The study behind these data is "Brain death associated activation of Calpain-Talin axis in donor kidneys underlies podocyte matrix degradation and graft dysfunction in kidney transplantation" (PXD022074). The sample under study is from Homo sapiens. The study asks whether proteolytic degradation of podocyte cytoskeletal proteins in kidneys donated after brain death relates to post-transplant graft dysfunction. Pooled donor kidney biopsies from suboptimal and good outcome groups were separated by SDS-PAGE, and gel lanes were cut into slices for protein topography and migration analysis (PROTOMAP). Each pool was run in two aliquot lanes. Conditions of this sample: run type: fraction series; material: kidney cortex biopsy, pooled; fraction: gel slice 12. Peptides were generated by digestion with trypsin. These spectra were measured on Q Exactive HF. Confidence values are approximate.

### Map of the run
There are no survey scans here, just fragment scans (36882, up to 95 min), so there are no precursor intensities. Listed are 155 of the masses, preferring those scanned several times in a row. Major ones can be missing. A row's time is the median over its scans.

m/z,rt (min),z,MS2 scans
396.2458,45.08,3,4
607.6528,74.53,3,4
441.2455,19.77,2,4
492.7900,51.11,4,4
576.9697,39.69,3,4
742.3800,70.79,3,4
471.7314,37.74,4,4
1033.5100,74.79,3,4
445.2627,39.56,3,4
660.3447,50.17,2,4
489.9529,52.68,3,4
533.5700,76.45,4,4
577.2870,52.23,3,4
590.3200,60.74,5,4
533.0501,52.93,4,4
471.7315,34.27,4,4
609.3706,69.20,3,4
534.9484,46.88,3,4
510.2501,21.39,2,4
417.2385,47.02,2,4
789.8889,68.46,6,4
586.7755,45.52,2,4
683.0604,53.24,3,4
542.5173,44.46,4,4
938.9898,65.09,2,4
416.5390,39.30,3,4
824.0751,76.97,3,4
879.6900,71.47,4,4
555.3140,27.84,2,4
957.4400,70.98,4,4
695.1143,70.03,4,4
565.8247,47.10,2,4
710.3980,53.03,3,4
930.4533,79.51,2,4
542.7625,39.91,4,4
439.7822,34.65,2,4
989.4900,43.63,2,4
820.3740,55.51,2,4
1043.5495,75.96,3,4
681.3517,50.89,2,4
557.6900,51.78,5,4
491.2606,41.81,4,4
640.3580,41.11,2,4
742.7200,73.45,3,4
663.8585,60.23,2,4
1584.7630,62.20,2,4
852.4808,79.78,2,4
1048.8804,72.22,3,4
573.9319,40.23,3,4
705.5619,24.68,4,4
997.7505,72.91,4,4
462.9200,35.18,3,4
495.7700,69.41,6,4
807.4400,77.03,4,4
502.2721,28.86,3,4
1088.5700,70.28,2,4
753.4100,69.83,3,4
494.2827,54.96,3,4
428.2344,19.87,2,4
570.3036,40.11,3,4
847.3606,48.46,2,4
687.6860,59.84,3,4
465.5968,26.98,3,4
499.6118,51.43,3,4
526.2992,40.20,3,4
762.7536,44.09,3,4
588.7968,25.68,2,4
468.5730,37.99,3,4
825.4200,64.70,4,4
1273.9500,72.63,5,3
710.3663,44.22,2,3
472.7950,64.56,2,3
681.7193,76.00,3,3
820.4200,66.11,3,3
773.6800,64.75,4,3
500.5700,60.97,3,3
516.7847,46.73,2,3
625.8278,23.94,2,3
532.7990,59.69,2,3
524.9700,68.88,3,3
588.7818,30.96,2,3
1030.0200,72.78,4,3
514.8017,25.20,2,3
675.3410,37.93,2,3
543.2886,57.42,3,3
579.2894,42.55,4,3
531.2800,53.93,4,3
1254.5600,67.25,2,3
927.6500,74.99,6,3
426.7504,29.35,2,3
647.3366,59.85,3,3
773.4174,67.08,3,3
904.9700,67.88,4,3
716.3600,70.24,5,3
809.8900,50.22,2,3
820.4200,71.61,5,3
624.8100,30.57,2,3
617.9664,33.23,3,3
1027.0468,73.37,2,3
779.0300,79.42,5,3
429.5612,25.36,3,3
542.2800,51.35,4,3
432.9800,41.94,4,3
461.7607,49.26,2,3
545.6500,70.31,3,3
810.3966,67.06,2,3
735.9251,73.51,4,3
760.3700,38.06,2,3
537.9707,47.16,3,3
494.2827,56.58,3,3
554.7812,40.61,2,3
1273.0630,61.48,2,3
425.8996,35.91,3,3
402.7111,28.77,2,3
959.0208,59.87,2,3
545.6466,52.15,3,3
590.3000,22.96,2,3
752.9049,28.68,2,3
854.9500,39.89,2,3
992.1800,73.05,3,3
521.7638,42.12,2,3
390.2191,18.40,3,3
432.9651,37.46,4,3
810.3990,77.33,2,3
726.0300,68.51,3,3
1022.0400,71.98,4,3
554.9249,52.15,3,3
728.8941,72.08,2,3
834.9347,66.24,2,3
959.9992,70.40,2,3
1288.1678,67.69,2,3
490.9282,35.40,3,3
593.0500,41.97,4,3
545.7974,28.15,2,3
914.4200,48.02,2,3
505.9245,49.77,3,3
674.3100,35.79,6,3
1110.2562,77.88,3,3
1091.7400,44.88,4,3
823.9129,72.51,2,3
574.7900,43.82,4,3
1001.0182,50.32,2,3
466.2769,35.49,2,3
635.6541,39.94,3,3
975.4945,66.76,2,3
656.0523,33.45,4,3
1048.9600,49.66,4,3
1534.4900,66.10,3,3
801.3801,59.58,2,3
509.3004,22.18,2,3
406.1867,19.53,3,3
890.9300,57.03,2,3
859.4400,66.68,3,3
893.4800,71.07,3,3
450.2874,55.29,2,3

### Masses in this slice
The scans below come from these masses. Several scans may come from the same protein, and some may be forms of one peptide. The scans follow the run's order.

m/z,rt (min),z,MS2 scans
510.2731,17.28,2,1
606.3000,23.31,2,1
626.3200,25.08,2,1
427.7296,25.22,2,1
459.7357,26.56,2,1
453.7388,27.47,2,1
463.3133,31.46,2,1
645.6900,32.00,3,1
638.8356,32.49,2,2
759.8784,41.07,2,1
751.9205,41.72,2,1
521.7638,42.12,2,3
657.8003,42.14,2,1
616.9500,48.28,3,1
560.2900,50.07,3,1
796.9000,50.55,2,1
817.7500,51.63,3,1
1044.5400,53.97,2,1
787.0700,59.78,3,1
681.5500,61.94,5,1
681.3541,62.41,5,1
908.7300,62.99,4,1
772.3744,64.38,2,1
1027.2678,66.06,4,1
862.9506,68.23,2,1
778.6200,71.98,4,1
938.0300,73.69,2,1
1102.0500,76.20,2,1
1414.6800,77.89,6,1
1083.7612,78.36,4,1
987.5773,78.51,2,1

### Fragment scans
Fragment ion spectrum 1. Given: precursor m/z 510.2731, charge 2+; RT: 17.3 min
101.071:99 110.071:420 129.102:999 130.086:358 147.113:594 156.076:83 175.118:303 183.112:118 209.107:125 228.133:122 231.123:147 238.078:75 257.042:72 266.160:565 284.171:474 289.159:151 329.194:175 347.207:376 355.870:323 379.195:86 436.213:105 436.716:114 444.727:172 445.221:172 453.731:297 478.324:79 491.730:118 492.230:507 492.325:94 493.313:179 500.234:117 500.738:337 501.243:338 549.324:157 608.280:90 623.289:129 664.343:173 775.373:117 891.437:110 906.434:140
Best match: INQDHKHK
Estimated probability: 99%
From: Negative elongation factor C/D (NELFCD, Q8IXH7)
Peak assignments: y_1 = 147.113; y_2 = 284.171; y_4 = 549.324; y_5 = 664.343; y_7++ = 453.731; b_2 = 228.133; b_5 = 608.280; y_1-H2O = 129.102; y_1-NH3 = 130.086; y_2-H2O = 266.160; y_6-NH3 = 775.373; y_7-H2O++ = 444.727; y_7-NH3++ = 445.221; imm(Q) = 101.071; imm(H) = 110.071

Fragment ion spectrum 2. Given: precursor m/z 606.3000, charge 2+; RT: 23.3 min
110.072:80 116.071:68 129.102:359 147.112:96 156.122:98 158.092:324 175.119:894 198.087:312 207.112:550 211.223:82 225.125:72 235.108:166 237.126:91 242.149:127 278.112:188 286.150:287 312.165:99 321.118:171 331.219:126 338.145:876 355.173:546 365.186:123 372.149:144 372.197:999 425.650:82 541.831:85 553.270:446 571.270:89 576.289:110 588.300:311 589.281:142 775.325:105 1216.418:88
Best match: no reliable match

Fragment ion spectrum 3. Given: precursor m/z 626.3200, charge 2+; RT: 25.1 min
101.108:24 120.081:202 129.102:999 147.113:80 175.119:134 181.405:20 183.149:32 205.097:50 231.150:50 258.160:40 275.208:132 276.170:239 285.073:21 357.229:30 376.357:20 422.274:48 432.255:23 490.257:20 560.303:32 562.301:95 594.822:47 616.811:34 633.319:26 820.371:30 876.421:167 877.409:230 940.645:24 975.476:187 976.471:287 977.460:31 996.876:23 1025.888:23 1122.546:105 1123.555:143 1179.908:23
Best match: KFVGGSGQ(deam)VSER
Estimated probability: 90%
From: Amine oxidase [flavin-containing] B (MAOB, P27338) (or a close relative)
Peak assignments: y_1 = 175.119; y_4 = 490.257; y_8 = 820.371; y_9 = 877.409; y_10 = 976.471; y_11 = 1123.555; b_2 = 276.170; b_4 = 432.255; b_2-H2O = 258.160; b_3-H2O = 357.229; a_1 = 101.108; imm(F) = 120.081

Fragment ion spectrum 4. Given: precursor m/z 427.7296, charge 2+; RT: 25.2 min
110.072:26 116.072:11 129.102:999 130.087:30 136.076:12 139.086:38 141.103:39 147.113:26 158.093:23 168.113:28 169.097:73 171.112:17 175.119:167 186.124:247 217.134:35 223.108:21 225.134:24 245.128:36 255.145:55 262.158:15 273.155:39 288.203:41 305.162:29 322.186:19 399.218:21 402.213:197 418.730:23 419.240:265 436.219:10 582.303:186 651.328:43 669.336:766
Best match: GKSYPFR
Estimated probability: 99%
From: Amine oxidase [flavin-containing] B (MAOB, P27338)
Peak assignments: y_1 = 175.119; y_2 = 322.186; y_3 = 419.240; y_4 = 582.303; y_5 = 669.336; y_6++ = 399.218; b_2 = 186.124; b_3 = 273.155; b_4 = 436.219; y_1-NH3 = 158.093; y_2-NH3 = 305.162; y_3-NH3 = 402.213; y_5-H2O = 651.328; b_2-H2O = 168.113; b_2-NH3 = 169.097; b_3-H2O = 255.145; int. PF-CO = 217.134; int. PF = 245.128; imm(Y) = 136.076

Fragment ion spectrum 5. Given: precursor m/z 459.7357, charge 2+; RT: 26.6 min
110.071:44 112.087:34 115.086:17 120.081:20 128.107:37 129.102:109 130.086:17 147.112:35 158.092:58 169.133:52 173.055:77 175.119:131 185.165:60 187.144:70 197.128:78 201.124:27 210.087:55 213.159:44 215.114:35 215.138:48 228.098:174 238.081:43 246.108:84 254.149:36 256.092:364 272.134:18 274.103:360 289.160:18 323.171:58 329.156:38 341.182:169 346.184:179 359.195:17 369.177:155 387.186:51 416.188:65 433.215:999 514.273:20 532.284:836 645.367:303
Best match: DGTLVSGGGR
Estimated probability: 99%
From: Echinoderm microtubule-associated protein-like 2 (EML2, O95834)
Peak assignments: y_1 = 175.119; y_3 = 289.160; y_4 = 346.184; y_5 = 433.215; y_6 = 532.284; y_7 = 645.367; b_2 = 173.055; b_3 = 274.103; b_4 = 387.186; y_1-NH3 = 158.092; y_2-NH3 = 215.114; y_3-NH3 = 272.134; y_4-NH3 = 329.156; y_5-NH3 = 416.188; y_6-H2O = 514.273; b_3-H2O = 256.092; b_4-H2O = 369.177; a_3 = 246.108; a_4 = 359.195; int. LV-CO = 185.165; int. TL-CO = 187.144; int. TL-H2O = 197.128; int. LV = 213.159; int. TL = 215.138; imm(R-NH3) = 112.087

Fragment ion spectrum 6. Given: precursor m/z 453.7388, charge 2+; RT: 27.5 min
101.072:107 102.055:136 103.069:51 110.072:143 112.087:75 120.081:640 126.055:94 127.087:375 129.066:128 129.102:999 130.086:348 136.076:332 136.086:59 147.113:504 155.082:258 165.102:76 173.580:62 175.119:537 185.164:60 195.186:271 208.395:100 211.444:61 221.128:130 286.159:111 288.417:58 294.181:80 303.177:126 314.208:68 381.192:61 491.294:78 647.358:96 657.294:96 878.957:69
Best match: unidentified

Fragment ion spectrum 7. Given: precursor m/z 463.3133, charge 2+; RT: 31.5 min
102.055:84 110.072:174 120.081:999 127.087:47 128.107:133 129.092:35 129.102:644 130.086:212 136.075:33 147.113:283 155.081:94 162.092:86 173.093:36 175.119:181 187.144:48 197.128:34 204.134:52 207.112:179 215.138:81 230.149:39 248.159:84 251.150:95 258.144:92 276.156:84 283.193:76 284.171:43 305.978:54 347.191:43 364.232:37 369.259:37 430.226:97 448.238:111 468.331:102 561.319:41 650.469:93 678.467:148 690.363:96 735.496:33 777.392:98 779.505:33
Best match: IVRVPLTK
Estimated probability: 98%
From: Sphingosine-1-phosphate lyase 1 (SGPL1, O95470)
Peak assignments: y_1 = 147.113; y_2 = 248.159; b_3 = 369.259; b_4 = 468.331; b_5++ = 283.193; b_6 = 678.467; b_7 = 779.505; y_1-H2O = 129.102; y_1-NH3 = 130.086; y_2-H2O = 230.149; a_6 = 650.469
Another precursor seems to contribute: FSELTAEK, 2+, precursor 462.74. Ions: y_2 = 276.156; y_3 = 347.191; y_4 = 448.238; y_5 = 561.319; y_6 = 690.363; y_7 = 777.392

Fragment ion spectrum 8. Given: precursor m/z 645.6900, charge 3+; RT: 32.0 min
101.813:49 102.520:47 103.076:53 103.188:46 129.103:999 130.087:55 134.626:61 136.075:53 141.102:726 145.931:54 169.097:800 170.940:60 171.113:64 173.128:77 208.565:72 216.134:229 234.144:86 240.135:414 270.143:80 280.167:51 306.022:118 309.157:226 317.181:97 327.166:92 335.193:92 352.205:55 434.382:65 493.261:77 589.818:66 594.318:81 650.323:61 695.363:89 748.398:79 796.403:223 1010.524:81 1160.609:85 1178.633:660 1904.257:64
Best match: no reliable match

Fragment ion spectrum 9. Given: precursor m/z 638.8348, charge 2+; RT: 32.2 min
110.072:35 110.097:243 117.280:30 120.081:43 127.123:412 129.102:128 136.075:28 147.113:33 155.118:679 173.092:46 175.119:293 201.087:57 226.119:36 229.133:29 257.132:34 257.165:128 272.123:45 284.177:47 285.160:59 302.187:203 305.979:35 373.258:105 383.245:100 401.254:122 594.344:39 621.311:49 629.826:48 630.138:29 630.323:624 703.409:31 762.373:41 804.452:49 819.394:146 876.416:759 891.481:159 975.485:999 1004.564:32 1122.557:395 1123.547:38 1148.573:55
Best match: (+26)-KFVGGSGQVSER
Estimated probability: 90%
From: Amine oxidase [flavin-containing] B (MAOB, P27338) (or a close relative)
Peak assignments: y_1 = 175.119; y_7 = 762.373; y_8 = 819.394; y_9 = 876.416; y_10 = 975.485; y_11 = 1122.557; b_1 = 155.118; b_2 = 302.187; b_3 = 401.254; b_2-H2O = 284.177; b_2-NH3 = 285.160; b_3-H2O = 383.245; a_1 = 127.123; a_3 = 373.258; precursor-H2O++ = 629.826; precursor-NH3++ = 630.323; imm(F) = 120.081

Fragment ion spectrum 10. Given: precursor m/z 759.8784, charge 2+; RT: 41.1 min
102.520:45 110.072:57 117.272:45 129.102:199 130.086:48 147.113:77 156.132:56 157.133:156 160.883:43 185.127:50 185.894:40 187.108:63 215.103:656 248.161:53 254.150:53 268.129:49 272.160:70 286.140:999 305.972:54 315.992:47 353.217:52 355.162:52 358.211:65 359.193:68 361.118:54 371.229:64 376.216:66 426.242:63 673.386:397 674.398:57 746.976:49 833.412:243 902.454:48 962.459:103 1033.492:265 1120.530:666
Best match: VDAISAEC(cam)PSLQTK
Estimated probability: 99%
From: Acyl-coenzyme A synthetase ACSM5, mitochondrial (ACSM5, Q6NUN0)
Peak assignments: y_1 = 147.113; y_2 = 248.161; y_3 = 376.216; y_6 = 673.386; y_7 = 833.412; y_8 = 962.459; y_9 = 1033.492; y_10 = 1120.530; b_2 = 215.103; b_3 = 286.140; y_1-H2O = 129.102; y_1-NH3 = 130.086; y_3-H2O = 358.211; y_3-NH3 = 359.193; b_3-H2O = 268.129; a_2 = 187.108; int. AI-CO = 157.133; int. AI = 185.127; int. AIS-H2O = 254.150; int. AIS = 272.160; int. AEC(cam) = 361.118

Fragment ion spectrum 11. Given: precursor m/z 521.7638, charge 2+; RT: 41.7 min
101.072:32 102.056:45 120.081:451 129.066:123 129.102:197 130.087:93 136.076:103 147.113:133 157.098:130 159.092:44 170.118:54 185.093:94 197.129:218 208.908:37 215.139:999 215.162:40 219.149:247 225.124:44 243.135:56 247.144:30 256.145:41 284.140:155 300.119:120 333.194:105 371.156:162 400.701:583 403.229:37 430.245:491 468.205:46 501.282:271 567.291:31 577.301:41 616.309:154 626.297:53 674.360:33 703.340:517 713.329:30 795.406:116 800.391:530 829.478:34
Best match: EIPSDAPWK
Estimated probability: 99%
From: Amine oxidase [flavin-containing] B (MAOB, P27338)
Peak assignments: y_1 = 147.113; y_2 = 333.194; y_3 = 430.245; y_4 = 501.282; y_5 = 616.309; y_6 = 703.340; y_7 = 800.391; y_7++ = 400.701; b_2 = 243.135; y_1-H2O = 129.102; y_1-NH3 = 130.087; b_2-H2O = 225.124; a_1 = 102.056; a_2 = 215.139; int. PS-CO = 157.098; int. PS = 185.093; int. PW-CO = 256.145; int. PW = 284.140; int. PSD = 300.119; int. PSDA = 371.156; imm(W) = 159.092

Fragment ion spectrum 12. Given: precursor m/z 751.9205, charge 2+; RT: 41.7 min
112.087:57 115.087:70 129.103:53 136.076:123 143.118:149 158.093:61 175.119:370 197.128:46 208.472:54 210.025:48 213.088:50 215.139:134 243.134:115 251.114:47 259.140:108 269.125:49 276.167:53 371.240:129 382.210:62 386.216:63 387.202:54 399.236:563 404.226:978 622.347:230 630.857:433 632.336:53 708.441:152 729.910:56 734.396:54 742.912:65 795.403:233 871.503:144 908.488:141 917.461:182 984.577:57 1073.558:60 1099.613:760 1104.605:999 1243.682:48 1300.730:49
Best match: LERPVIYIDQTR
Estimated probability: 99%
From: Amine oxidase [flavin-containing] B (MAOB, P27338)
Peak assignments: y_1 = 175.119; y_2 = 276.167; y_3 = 404.226; y_5 = 632.336; y_6 = 795.403; y_7 = 908.488; y_9 = 1104.605; y_10++ = 630.857; b_2 = 243.134; b_3 = 399.236; b_6 = 708.441; b_7 = 871.503; b_9 = 1099.613; y_1-NH3 = 158.093; y_2-NH3 = 259.140; y_3-H2O = 386.216; y_3-NH3 = 387.202; y_10-NH3 = 1243.682; y_10-NH3++ = 622.347; b_3-NH3 = 382.210; a_2 = 215.139; a_3 = 371.240; precursor-H2O++ = 742.912; int. PV = 197.128; imm(R-NH3) = 112.087; imm(Y) = 136.076

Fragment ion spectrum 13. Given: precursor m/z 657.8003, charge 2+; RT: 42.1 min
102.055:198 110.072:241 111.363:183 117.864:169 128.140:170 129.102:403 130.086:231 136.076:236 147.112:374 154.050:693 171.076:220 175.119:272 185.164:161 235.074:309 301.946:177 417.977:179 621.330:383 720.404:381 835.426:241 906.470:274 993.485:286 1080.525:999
Best match: SM(ox)SSADVEVARF
Estimated probability: 90%
From: Isoform 5 of BAR/IMD domain-containing adapter protein 2 (BAIAP2, Q9UQB8-5)
Peak assignments: y_5 = 621.330; y_6 = 720.404; y_7 = 835.426; y_8 = 906.470; y_9 = 993.485; y_10 = 1080.525; b_2 = 235.074; b_2-CH4SO = 171.076; imm(E) = 102.055

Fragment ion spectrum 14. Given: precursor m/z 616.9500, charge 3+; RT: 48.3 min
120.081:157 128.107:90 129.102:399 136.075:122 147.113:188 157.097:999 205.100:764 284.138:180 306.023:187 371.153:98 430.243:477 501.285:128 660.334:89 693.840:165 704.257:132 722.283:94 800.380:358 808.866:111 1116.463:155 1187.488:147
Against scan 11, the neutral mass is about 806.32 Da heavier. Recurring here: that scan's y_1, y_3, y_4 and y_7.
Best match: TMDDMGREIPSDAPWK
Estimated probability: 90%
From: Amine oxidase [flavin-containing] B (MAOB, P27338)
Peak assignments: y_1 = 147.113; y_3 = 430.243; y_4 = 501.285; y_7 = 800.380; y_12++ = 693.840; y_14++ = 808.866; y_1-H2O = 129.102; a_2 = 205.100; int. PW = 284.138; int. PSDA = 371.153

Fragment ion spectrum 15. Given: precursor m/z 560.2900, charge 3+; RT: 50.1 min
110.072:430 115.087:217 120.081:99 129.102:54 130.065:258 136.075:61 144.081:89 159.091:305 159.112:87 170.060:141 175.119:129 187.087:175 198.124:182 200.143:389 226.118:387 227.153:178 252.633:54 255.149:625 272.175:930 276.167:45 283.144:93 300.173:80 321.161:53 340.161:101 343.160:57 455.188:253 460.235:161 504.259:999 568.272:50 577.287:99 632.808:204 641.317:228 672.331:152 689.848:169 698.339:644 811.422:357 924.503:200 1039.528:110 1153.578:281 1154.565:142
Best match: WLPQNDLLGHPMTR picked at isotope +1
Estimated probability: 90%
From: UDP-glucuronosyltransferase 1A9 (UGT1A9, O60656) (or a close relative)
Peak assignments: y_1 = 175.119; y_2 = 276.167; y_4 = 504.259; y_4++ = 252.633; y_5 = 641.317; y_5++ = 321.161; y_6 = 698.339; y_7 = 811.422; y_8 = 924.503; y_9 = 1039.528; y_10 = 1153.578; y_10++ = 577.287; y_12++ = 689.848; y_12+++ = 460.235; b_2 = 300.173; y_11-NH3++ = 632.808; a_2 = 272.175; int. PQ-CO = 198.124; int. PQ = 226.118; int. PQN = 340.161; int. NDL = 343.160; int. PQND = 455.188; int. PQNDL = 568.272; imm(H) = 110.072; imm(W) = 159.091

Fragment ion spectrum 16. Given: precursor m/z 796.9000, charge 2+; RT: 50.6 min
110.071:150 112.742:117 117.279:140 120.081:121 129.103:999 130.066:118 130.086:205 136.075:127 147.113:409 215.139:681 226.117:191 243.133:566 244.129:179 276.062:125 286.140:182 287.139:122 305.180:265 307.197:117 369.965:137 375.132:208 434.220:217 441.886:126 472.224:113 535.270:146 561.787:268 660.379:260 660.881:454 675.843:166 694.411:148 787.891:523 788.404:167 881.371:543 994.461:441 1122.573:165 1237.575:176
Best match: ELLDKLC(cam)WTESAK
Estimated probability: 99%
From: Amine oxidase [flavin-containing] B (MAOB, P27338)
Peak assignments: y_1 = 147.113; y_3 = 305.180; y_4 = 434.220; y_5 = 535.270; y_7 = 881.371; y_8 = 994.461; y_9 = 1122.573; y_9++ = 561.787; y_10 = 1237.575; y_11++ = 675.843; b_2 = 243.133; y_1-H2O = 129.103; y_1-NH3 = 130.086; b_6-H2O = 694.411; a_2 = 215.139; precursor-H2O++ = 787.891; precursor-NH3++ = 788.404; int. DK = 244.129

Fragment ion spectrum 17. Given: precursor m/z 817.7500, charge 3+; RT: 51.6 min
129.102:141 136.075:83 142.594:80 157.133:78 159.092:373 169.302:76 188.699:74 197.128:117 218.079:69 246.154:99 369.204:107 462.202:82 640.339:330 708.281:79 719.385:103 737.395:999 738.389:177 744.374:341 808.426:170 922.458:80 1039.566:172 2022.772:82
Best match: RMQSLQPVVSC(cam)GWLAPPPNGQK picked at isotope +1
Estimated probability: 60%
From: Sushi domain-containing protein 2 (SUSD2, Q9UGT4), if the peptide is right
Peak assignments: y_6 = 640.339; y_7 = 737.395; y_7++ = 369.204; y_8 = 808.426; b_6 = 744.374; b_9 = 1039.566; y_1-H2O = 129.102; int. PV = 197.128; imm(W) = 159.092

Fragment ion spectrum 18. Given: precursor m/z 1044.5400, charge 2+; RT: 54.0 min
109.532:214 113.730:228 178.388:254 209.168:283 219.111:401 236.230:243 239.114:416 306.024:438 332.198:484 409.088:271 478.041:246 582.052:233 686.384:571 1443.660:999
Best match: AFIVLTPAYSSHDPEALTR
Estimated probability: 60%
From: Acyl-coenzyme A synthetase ACSM5, mitochondrial (ACSM5, Q6NUN0), if the peptide is right
Peak assignments: y_6 = 686.384; y_13 = 1443.660; b_2 = 219.111; b_3 = 332.198

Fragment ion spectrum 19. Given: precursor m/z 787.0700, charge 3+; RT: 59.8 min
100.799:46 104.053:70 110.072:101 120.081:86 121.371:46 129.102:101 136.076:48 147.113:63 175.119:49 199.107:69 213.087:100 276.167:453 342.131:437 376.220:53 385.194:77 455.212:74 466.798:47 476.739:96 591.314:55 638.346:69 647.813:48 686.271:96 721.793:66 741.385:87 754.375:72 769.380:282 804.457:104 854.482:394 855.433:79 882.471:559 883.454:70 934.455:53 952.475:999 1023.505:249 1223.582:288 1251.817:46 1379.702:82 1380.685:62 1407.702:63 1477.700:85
Best match: GRPVPMMIPDELAPTYSLDTR
Estimated probability: 90%
From: Echinoderm microtubule-associated protein-like 2 (EML2, O95834)
Peak assignments: y_1 = 175.119; y_2 = 276.167; y_5 = 591.314; y_6 = 754.375; y_7 = 855.433; y_8 = 952.475; y_8++ = 476.739; y_9 = 1023.505; y_12 = 1380.685; y_13 = 1477.700; b_6 = 638.346; b_7 = 769.380; b_7++ = 385.194; b_8 = 882.471; b_11 = 1223.582; b_13 = 1407.702; y_8-H2O = 934.455; a_7 = 741.385; int. PT = 199.107; int. PD = 213.087; int. PDE = 342.131; int. IPDE = 455.212; imm(M) = 104.053; imm(Y) = 136.076

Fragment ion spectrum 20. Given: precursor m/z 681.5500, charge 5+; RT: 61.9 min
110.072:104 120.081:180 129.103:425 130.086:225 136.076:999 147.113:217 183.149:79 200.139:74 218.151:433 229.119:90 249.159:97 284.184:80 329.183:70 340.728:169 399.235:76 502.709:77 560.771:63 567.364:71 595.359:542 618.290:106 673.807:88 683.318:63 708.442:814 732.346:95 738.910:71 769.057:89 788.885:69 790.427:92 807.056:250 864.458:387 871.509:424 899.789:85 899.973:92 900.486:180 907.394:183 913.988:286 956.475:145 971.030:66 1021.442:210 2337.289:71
Best match: LERPVIYIDQTRENVLVETLNHEMYEAK picked at isotope +1
Estimated probability: 85%
From: Amine oxidase [flavin-containing] B (MAOB, P27338)
Peak assignments: y_1 = 147.113; y_2 = 218.151; y_7 = 907.394; y_8 = 1021.442; y_10++ = 618.290; y_12++ = 732.346; y_13++ = 788.885; y_20+++ = 807.056; b_3 = 399.235; b_5 = 595.359; b_6 = 708.442; b_7 = 871.509; b_14++ = 864.458; b_15++ = 913.988; y_1-H2O = 129.103; y_1-NH3 = 130.086; y_2-H2O = 200.139; y_3-H2O = 329.183; y_8-NH3++ = 502.709; y_11-H2O++ = 673.807; a_5 = 567.364; int. ID = 229.119; imm(H) = 110.072; imm(Y) = 136.076

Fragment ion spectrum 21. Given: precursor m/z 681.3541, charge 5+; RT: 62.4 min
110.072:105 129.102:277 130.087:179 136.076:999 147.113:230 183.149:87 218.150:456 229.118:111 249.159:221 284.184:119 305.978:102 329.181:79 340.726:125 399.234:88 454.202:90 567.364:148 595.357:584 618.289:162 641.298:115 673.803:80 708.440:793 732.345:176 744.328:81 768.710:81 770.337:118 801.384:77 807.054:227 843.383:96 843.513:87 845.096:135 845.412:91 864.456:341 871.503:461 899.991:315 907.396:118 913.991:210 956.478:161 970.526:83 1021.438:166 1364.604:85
Relative to scan 12, this peptide measures about 1899.91 Da heavier. Recurring here: that scan's b_3, b_6 and b_7.
Best match: LERPVIYIDQTRENVLVETLNHEMYEAK
Estimated probability: 99%
From: Amine oxidase [flavin-containing] B (MAOB, P27338)
Peak assignments: y_1 = 147.113; y_2 = 218.150; y_5 = 641.298; y_6 = 770.337; y_7 = 907.396; y_7++ = 454.202; y_8 = 1021.438; y_10++ = 618.289; y_11 = 1364.604; y_12++ = 732.345; y_19+++ = 768.710; y_20+++ = 807.054; b_3 = 399.234; b_5 = 595.357; b_6 = 708.440; b_7 = 871.503; b_14++ = 864.456; b_15++ = 913.991; b_16++ = 970.526; y_1-H2O = 129.102; y_1-NH3 = 130.087; y_3-H2O = 329.181; y_11-H2O++ = 673.803; a_5 = 567.364; a_7 = 843.513; int. ID = 229.118; imm(H) = 110.072; imm(Y) = 136.076

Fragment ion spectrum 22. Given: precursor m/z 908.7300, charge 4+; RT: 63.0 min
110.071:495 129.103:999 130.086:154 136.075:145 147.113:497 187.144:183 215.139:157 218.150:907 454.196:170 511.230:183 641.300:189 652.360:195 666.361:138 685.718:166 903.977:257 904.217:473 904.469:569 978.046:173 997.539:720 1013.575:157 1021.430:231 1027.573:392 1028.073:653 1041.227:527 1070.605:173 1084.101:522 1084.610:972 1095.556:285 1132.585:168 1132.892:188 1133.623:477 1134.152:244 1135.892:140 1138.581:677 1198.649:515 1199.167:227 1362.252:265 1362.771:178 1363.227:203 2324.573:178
Best match: VKLERPVIYIDQTRENVLVETLNHEMYEAK picked at isotope +2
Estimated probability: 70%
Competing matches: VKLERPVIYIDQTREN(deam)VLVETLNHEMYEAK picked at isotope +1 [15%]; VKLERPVIYIDQ(deam)TRENVLVETLNHEMYEAK picked at isotope +1 [5%]
From: Amine oxidase [flavin-containing] B (MAOB, P27338)
Peak assignments for the first candidate: y_1 = 147.113; y_2 = 218.150; y_5 = 641.300; y_7++ = 454.196; y_8 = 1021.430; y_8++ = 511.230; b_16++ = 978.046; b_16+++ = 652.360; b_17++ = 1027.573; b_18++ = 1084.101; b_23++ = 1362.252; y_1-H2O = 129.103; y_1-NH3 = 130.086; precursor-NH3++++ = 903.977; imm(H) = 110.071; imm(Y) = 136.075; b_17++ M+1 = 1028.073; b_18++ M+1 = 1084.610

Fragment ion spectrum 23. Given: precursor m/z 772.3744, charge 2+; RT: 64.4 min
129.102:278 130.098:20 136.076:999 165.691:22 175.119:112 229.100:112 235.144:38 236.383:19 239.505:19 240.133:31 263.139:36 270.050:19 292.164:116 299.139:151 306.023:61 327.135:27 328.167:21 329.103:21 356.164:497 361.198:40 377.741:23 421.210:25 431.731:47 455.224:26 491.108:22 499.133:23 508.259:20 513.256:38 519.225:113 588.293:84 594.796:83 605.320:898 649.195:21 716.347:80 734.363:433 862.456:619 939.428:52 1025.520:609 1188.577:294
Best match: C(pyrocam)IVYYKEPFWR
Estimated probability: 70%
From: Amine oxidase [flavin-containing] B (MAOB, P27338), if the peptide is right
Peak assignments: y_1 = 175.119; y_2 = 361.198; y_4 = 605.320; y_5 = 734.363; y_6 = 862.456; y_6++ = 431.731; y_7 = 1025.520; y_8 = 1188.577; y_8++ = 594.796; b_3 = 356.164; b_4 = 519.225; b_7 = 939.428; y_4-NH3 = 588.293; y_5-H2O = 716.347; a_2 = 229.100; a_3 = 328.167; int. VY-CO = 235.144; int. VY = 263.139; int. YK = 292.164; int. YY-CO = 299.139; int. YY = 327.135; int. YKE = 421.210; imm(Y) = 136.076

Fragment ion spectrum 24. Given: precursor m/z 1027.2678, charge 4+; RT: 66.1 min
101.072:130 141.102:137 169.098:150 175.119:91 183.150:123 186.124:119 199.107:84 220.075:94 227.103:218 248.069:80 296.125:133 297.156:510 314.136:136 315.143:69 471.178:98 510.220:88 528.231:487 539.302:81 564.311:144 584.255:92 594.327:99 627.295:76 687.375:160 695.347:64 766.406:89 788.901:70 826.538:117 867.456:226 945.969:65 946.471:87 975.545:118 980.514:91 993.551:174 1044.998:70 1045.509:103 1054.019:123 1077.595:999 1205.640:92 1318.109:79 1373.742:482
Best match: EILHAMGKIPEDEIWQSEPESVDVPAQPITTTFLER
Estimated probability: 90%
From: Amine oxidase [flavin-containing] B (MAOB, P27338)
Peak assignments: y_1 = 175.119; y_6 = 766.406; y_7 = 867.456; y_9 = 1077.595; y_9++ = 539.302; y_10 = 1205.640; y_12 = 1373.742; y_12++ = 687.375; b_5 = 564.311; b_6 = 695.347; b_9 = 993.551; b_14++ = 788.901; b_16++ = 945.969; b_18++ = 1054.019; y_10-H2O++ = 594.327; b_9-H2O = 975.545; b_18-H2O++ = 1044.998; b_18-NH3++ = 1045.509; int. PA-CO = 141.102; int. PA = 169.098; int. GK = 186.124; int. PE-CO = 199.107; int. PE = 227.103; int. SEP-H2O = 296.125; int. PAQ = 297.156; int. SEP = 314.136; int. WQ = 315.143; int. PESVD = 528.231; int. PEDEI = 584.255; int. PESVDV = 627.295; imm(Q) = 101.072; b_16++ M+1 = 946.471

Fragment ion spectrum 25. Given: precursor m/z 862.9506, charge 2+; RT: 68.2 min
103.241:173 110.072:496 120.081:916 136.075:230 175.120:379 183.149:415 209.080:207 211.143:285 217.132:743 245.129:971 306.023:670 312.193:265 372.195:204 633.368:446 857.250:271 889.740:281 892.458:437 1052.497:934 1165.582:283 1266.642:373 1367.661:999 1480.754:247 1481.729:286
Best match: FPITTLC(cam)C(cam)VPTIFR
Estimated probability: 99%
From: Acyl-coenzyme A synthetase ACSM5, mitochondrial (ACSM5, Q6NUN0)
Peak assignments: y_1 = 175.120; y_5 = 633.368; y_7 = 892.458; y_8 = 1052.497; y_9 = 1165.582; y_10 = 1266.642; y_11 = 1367.661; y_12 = 1480.754; b_2 = 245.129; a_2 = 217.132; int. PI-CO = 183.149; int. PI = 211.143; int. PIT = 312.193; imm(F) = 120.081

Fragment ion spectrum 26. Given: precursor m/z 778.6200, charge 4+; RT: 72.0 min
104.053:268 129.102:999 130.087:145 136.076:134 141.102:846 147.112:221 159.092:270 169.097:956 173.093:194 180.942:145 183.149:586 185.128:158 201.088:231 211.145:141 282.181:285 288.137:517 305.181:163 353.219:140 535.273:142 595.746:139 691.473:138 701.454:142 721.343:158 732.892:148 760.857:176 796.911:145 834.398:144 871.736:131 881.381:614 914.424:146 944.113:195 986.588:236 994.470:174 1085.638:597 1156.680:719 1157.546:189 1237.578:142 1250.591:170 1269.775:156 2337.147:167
Best match: APLAEEWDN(deam)MTMKELLDKLC(cam)WTESAK picked at isotope +1
Estimated probability: 85%
From: Amine oxidase [flavin-containing] B (MAOB, P27338)
Peak assignments: y_1 = 147.112; y_3 = 305.181; y_5 = 535.273; y_6 = 721.343; y_7 = 881.381; y_8 = 994.470; y_10 = 1237.578; y_13++ = 796.911; y_19++ = 1157.546; y_20++ = 1250.591; b_2 = 169.097; b_3 = 282.181; b_4 = 353.219; y_1-H2O = 129.102; y_1-NH3 = 130.087; a_2 = 141.102; int. AE-CO = 173.093; int. PL-CO = 183.149; int. LA = 185.128; int. AE = 201.088; int. PL = 211.145; imm(M) = 104.053; imm(W) = 159.092

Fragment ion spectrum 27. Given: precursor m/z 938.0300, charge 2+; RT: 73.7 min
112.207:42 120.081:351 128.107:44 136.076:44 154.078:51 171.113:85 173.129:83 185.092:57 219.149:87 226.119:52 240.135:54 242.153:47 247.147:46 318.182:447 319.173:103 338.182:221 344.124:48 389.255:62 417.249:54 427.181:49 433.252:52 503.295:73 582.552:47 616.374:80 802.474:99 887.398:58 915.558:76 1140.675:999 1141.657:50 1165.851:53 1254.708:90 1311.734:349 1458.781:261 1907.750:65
Best match: GIFVFGNPQLSVIALGSR
Estimated probability: 99%
From: Sphingosine-1-phosphate lyase 1 (SGPL1, O95470)
Peak assignments: y_3 = 319.173; y_5 = 503.295; y_6 = 616.374; y_8 = 802.474; y_9 = 915.558; y_11 = 1140.675; y_12 = 1254.708; y_13 = 1311.734; y_14 = 1458.781; b_2 = 171.113; b_3 = 318.182; b_4 = 417.249; a_4 = 389.255; int. PQ = 226.119; imm(F) = 120.081

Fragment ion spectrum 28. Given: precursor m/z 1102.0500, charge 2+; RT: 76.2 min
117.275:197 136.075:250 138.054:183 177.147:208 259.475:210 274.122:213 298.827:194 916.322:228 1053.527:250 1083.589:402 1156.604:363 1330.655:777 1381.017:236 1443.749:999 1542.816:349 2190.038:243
Best match: C(cam)LC(cam)NLVLSSPVAQMLAAEAR
Estimated probability: 90%
From: Chaperone Ric-8A (RIC8A, Q9NPQ8)
Peak assignments: y_11 = 1156.604; y_13 = 1330.655; y_14 = 1443.749; y_15 = 1542.816; b_2 = 274.122

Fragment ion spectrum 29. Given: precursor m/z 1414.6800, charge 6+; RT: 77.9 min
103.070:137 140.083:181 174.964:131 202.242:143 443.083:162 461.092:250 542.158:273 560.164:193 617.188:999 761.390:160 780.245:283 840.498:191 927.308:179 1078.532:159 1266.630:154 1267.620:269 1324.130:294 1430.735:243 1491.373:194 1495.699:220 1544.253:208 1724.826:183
Best match: not identified

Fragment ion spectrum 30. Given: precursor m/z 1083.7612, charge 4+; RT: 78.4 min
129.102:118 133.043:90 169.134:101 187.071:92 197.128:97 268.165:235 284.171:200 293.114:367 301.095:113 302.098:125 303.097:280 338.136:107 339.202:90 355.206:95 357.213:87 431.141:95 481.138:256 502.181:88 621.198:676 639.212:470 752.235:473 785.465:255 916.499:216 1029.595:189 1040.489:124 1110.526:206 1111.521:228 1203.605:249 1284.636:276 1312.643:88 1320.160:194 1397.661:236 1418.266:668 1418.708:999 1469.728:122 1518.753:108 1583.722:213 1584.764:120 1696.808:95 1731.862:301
Best match: (ac)-DYC(cam)GTMIIDGEEAPVAYTLDDTKPEGNYAAIMGFILAHK
Estimated probability: 40%
From: Amine oxidase [flavin-containing] B (MAOB, P27338), if the peptide is right
Peak assignments: y_2 = 284.171; y_3 = 355.206; y_7 = 785.465; y_8 = 916.499; y_9 = 1029.595; y_16 = 1731.862; y_23++ = 1284.636; y_24++ = 1320.160; b_3 = 481.138; b_5 = 639.212; y_1-H2O = 129.102; b_2-H2O = 303.097; b_5-H2O = 621.198; b_6-H2O = 752.235; a_2 = 293.114; int. PV-CO = 169.134; int. GE = 187.071; int. PV = 197.128; int. APV = 268.165; int. DGE = 302.098; int. APVA = 339.202; int. DGEE = 431.141; imm(C(cam)) = 133.043

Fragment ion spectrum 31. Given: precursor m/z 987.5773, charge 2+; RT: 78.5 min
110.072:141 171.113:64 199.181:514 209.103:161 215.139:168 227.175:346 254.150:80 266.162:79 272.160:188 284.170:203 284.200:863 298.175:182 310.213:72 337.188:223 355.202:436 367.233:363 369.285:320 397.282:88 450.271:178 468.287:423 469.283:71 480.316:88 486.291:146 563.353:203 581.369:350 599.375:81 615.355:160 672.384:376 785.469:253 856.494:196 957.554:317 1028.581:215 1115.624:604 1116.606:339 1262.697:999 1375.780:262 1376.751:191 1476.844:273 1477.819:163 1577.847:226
Best match: LIGLTTIFSATALGFLAHK
Estimated probability: 99%
From: Amine oxidase [flavin-containing] B (MAOB, P27338)
Peak assignments: y_2 = 284.170; y_4 = 468.287; y_5 = 615.355; y_6 = 672.384; y_7 = 785.469; y_8 = 856.494; y_9 = 957.554; y_10 = 1028.581; y_11 = 1115.624; y_12 = 1262.697; y_13 = 1375.780; y_14 = 1476.844; y_15 = 1577.847; b_2 = 227.175; b_3 = 284.200; b_4 = 397.282; b_6 = 599.375; y_2-H2O = 266.162; b_5-H2O = 480.316; b_6-H2O = 581.369; a_2 = 199.181; a_4 = 369.285; int. IG = 171.113; int. AH = 209.103; int. LT = 215.139; int. GLT-H2O = 254.150; int. GLT = 272.160; imm(H) = 110.072

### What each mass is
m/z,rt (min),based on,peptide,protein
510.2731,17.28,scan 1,INQDHKHK,NELFCD
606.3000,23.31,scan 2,no label,-
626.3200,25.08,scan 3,KFVGGSGQ(deam)VSER,MAOB (or a close relative)
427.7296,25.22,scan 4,GKSYPFR,MAOB
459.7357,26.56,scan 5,DGTLVSGGGR,EML2
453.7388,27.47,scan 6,no label,-
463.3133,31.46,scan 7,IVRVPLTK,SGPL1
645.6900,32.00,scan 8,no label,-
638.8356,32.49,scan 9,(+26)-KFVGGSGQVSER,MAOB (or a close relative)
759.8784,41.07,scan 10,VDAISAEC(cam)PSLQTK,ACSM5
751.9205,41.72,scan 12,LERPVIYIDQTR,MAOB
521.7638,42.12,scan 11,EIPSDAPWK,MAOB
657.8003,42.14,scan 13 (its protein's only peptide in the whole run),SM(ox)SSADVEVARF,BAIAP2 (rests on one peptide)
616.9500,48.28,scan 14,TMDDMGREIPSDAPWK,MAOB
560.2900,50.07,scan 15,WLPQNDLLGHPMTR picked at isotope +1,UGT1A9 (or a close relative)
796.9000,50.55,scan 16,ELLDKLC(cam)WTESAK,MAOB
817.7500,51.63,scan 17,RMQSLQPVVSC(cam)GWLAPPPNGQK picked at isotope +1 (uncertain),"SUSD2, if the peptide is right"
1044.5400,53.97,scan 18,AFIVLTPAYSSHDPEALTR (uncertain),"ACSM5, if the peptide is right"
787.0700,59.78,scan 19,GRPVPMMIPDELAPTYSLDTR,EML2
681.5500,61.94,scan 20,LERPVIYIDQTRENVLVETLNHEMYEAK picked at isotope +1,MAOB
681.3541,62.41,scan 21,LERPVIYIDQTRENVLVETLNHEMYEAK,MAOB
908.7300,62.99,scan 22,VKLERPVIYIDQTRENVLVETLNHEMYEAK picked at isotope +2 (uncertain),MAOB
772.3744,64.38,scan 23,C(pyrocam)IVYYKEPFWR (uncertain),"MAOB, if the peptide is right"
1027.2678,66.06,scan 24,EILHAMGKIPEDEIWQSEPESVDVPAQPITTTFLER,MAOB
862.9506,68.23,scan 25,FPITTLC(cam)C(cam)VPTIFR,ACSM5
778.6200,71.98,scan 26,APLAEEWDN(deam)MTMKELLDKLC(cam)WTESAK picked at isotope +1,MAOB
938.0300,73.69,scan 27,GIFVFGNPQLSVIALGSR,SGPL1
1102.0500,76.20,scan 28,C(cam)LC(cam)NLVLSSPVAQMLAAEAR,RIC8A
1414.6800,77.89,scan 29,no label,-
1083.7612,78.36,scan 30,(ac)-DYC(cam)GTMIIDGEEAPVAYTLDDTKPEGNYAAIMGFILAHK (only a guess),"MAOB, if the peptide is right"
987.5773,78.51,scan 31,LIGLTTIFSATALGFLAHK,MAOB

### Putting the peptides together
- Scans 3, 4, 9, 11, 12, 14, 16, 20, 21, 22, 24, 26 and 31: 11 peptides of Amine oxidase [flavin-containing] B (MAOB, P27338). These scans cover residues 94-100, 121-162, 209-220, 229-258, 449-484 and 495-513 of its 520 residues. 1 of the peptides could also come from a close relative. Scans 23 and 30 may belong here too.
- Scans 5 and 19: 2 peptides of Echinoderm microtubule-associated protein-like 2 (EML2, O95834). These scans cover residues 27-47 and 305-314 of its 649 residues.
- Scans 7 and 27: 2 peptides of Sphingosine-1-phosphate lyase 1 (SGPL1, O95470). These scans cover residues 256-263 and 439-456 of its 568 residues.
- Scans 10 and 25: 2 peptides of Acyl-coenzyme A synthetase ACSM5, mitochondrial (ACSM5, Q6NUN0). These scans cover residues 176-189 and 312-325 of its 579 residues. Scan 18 may belong here too.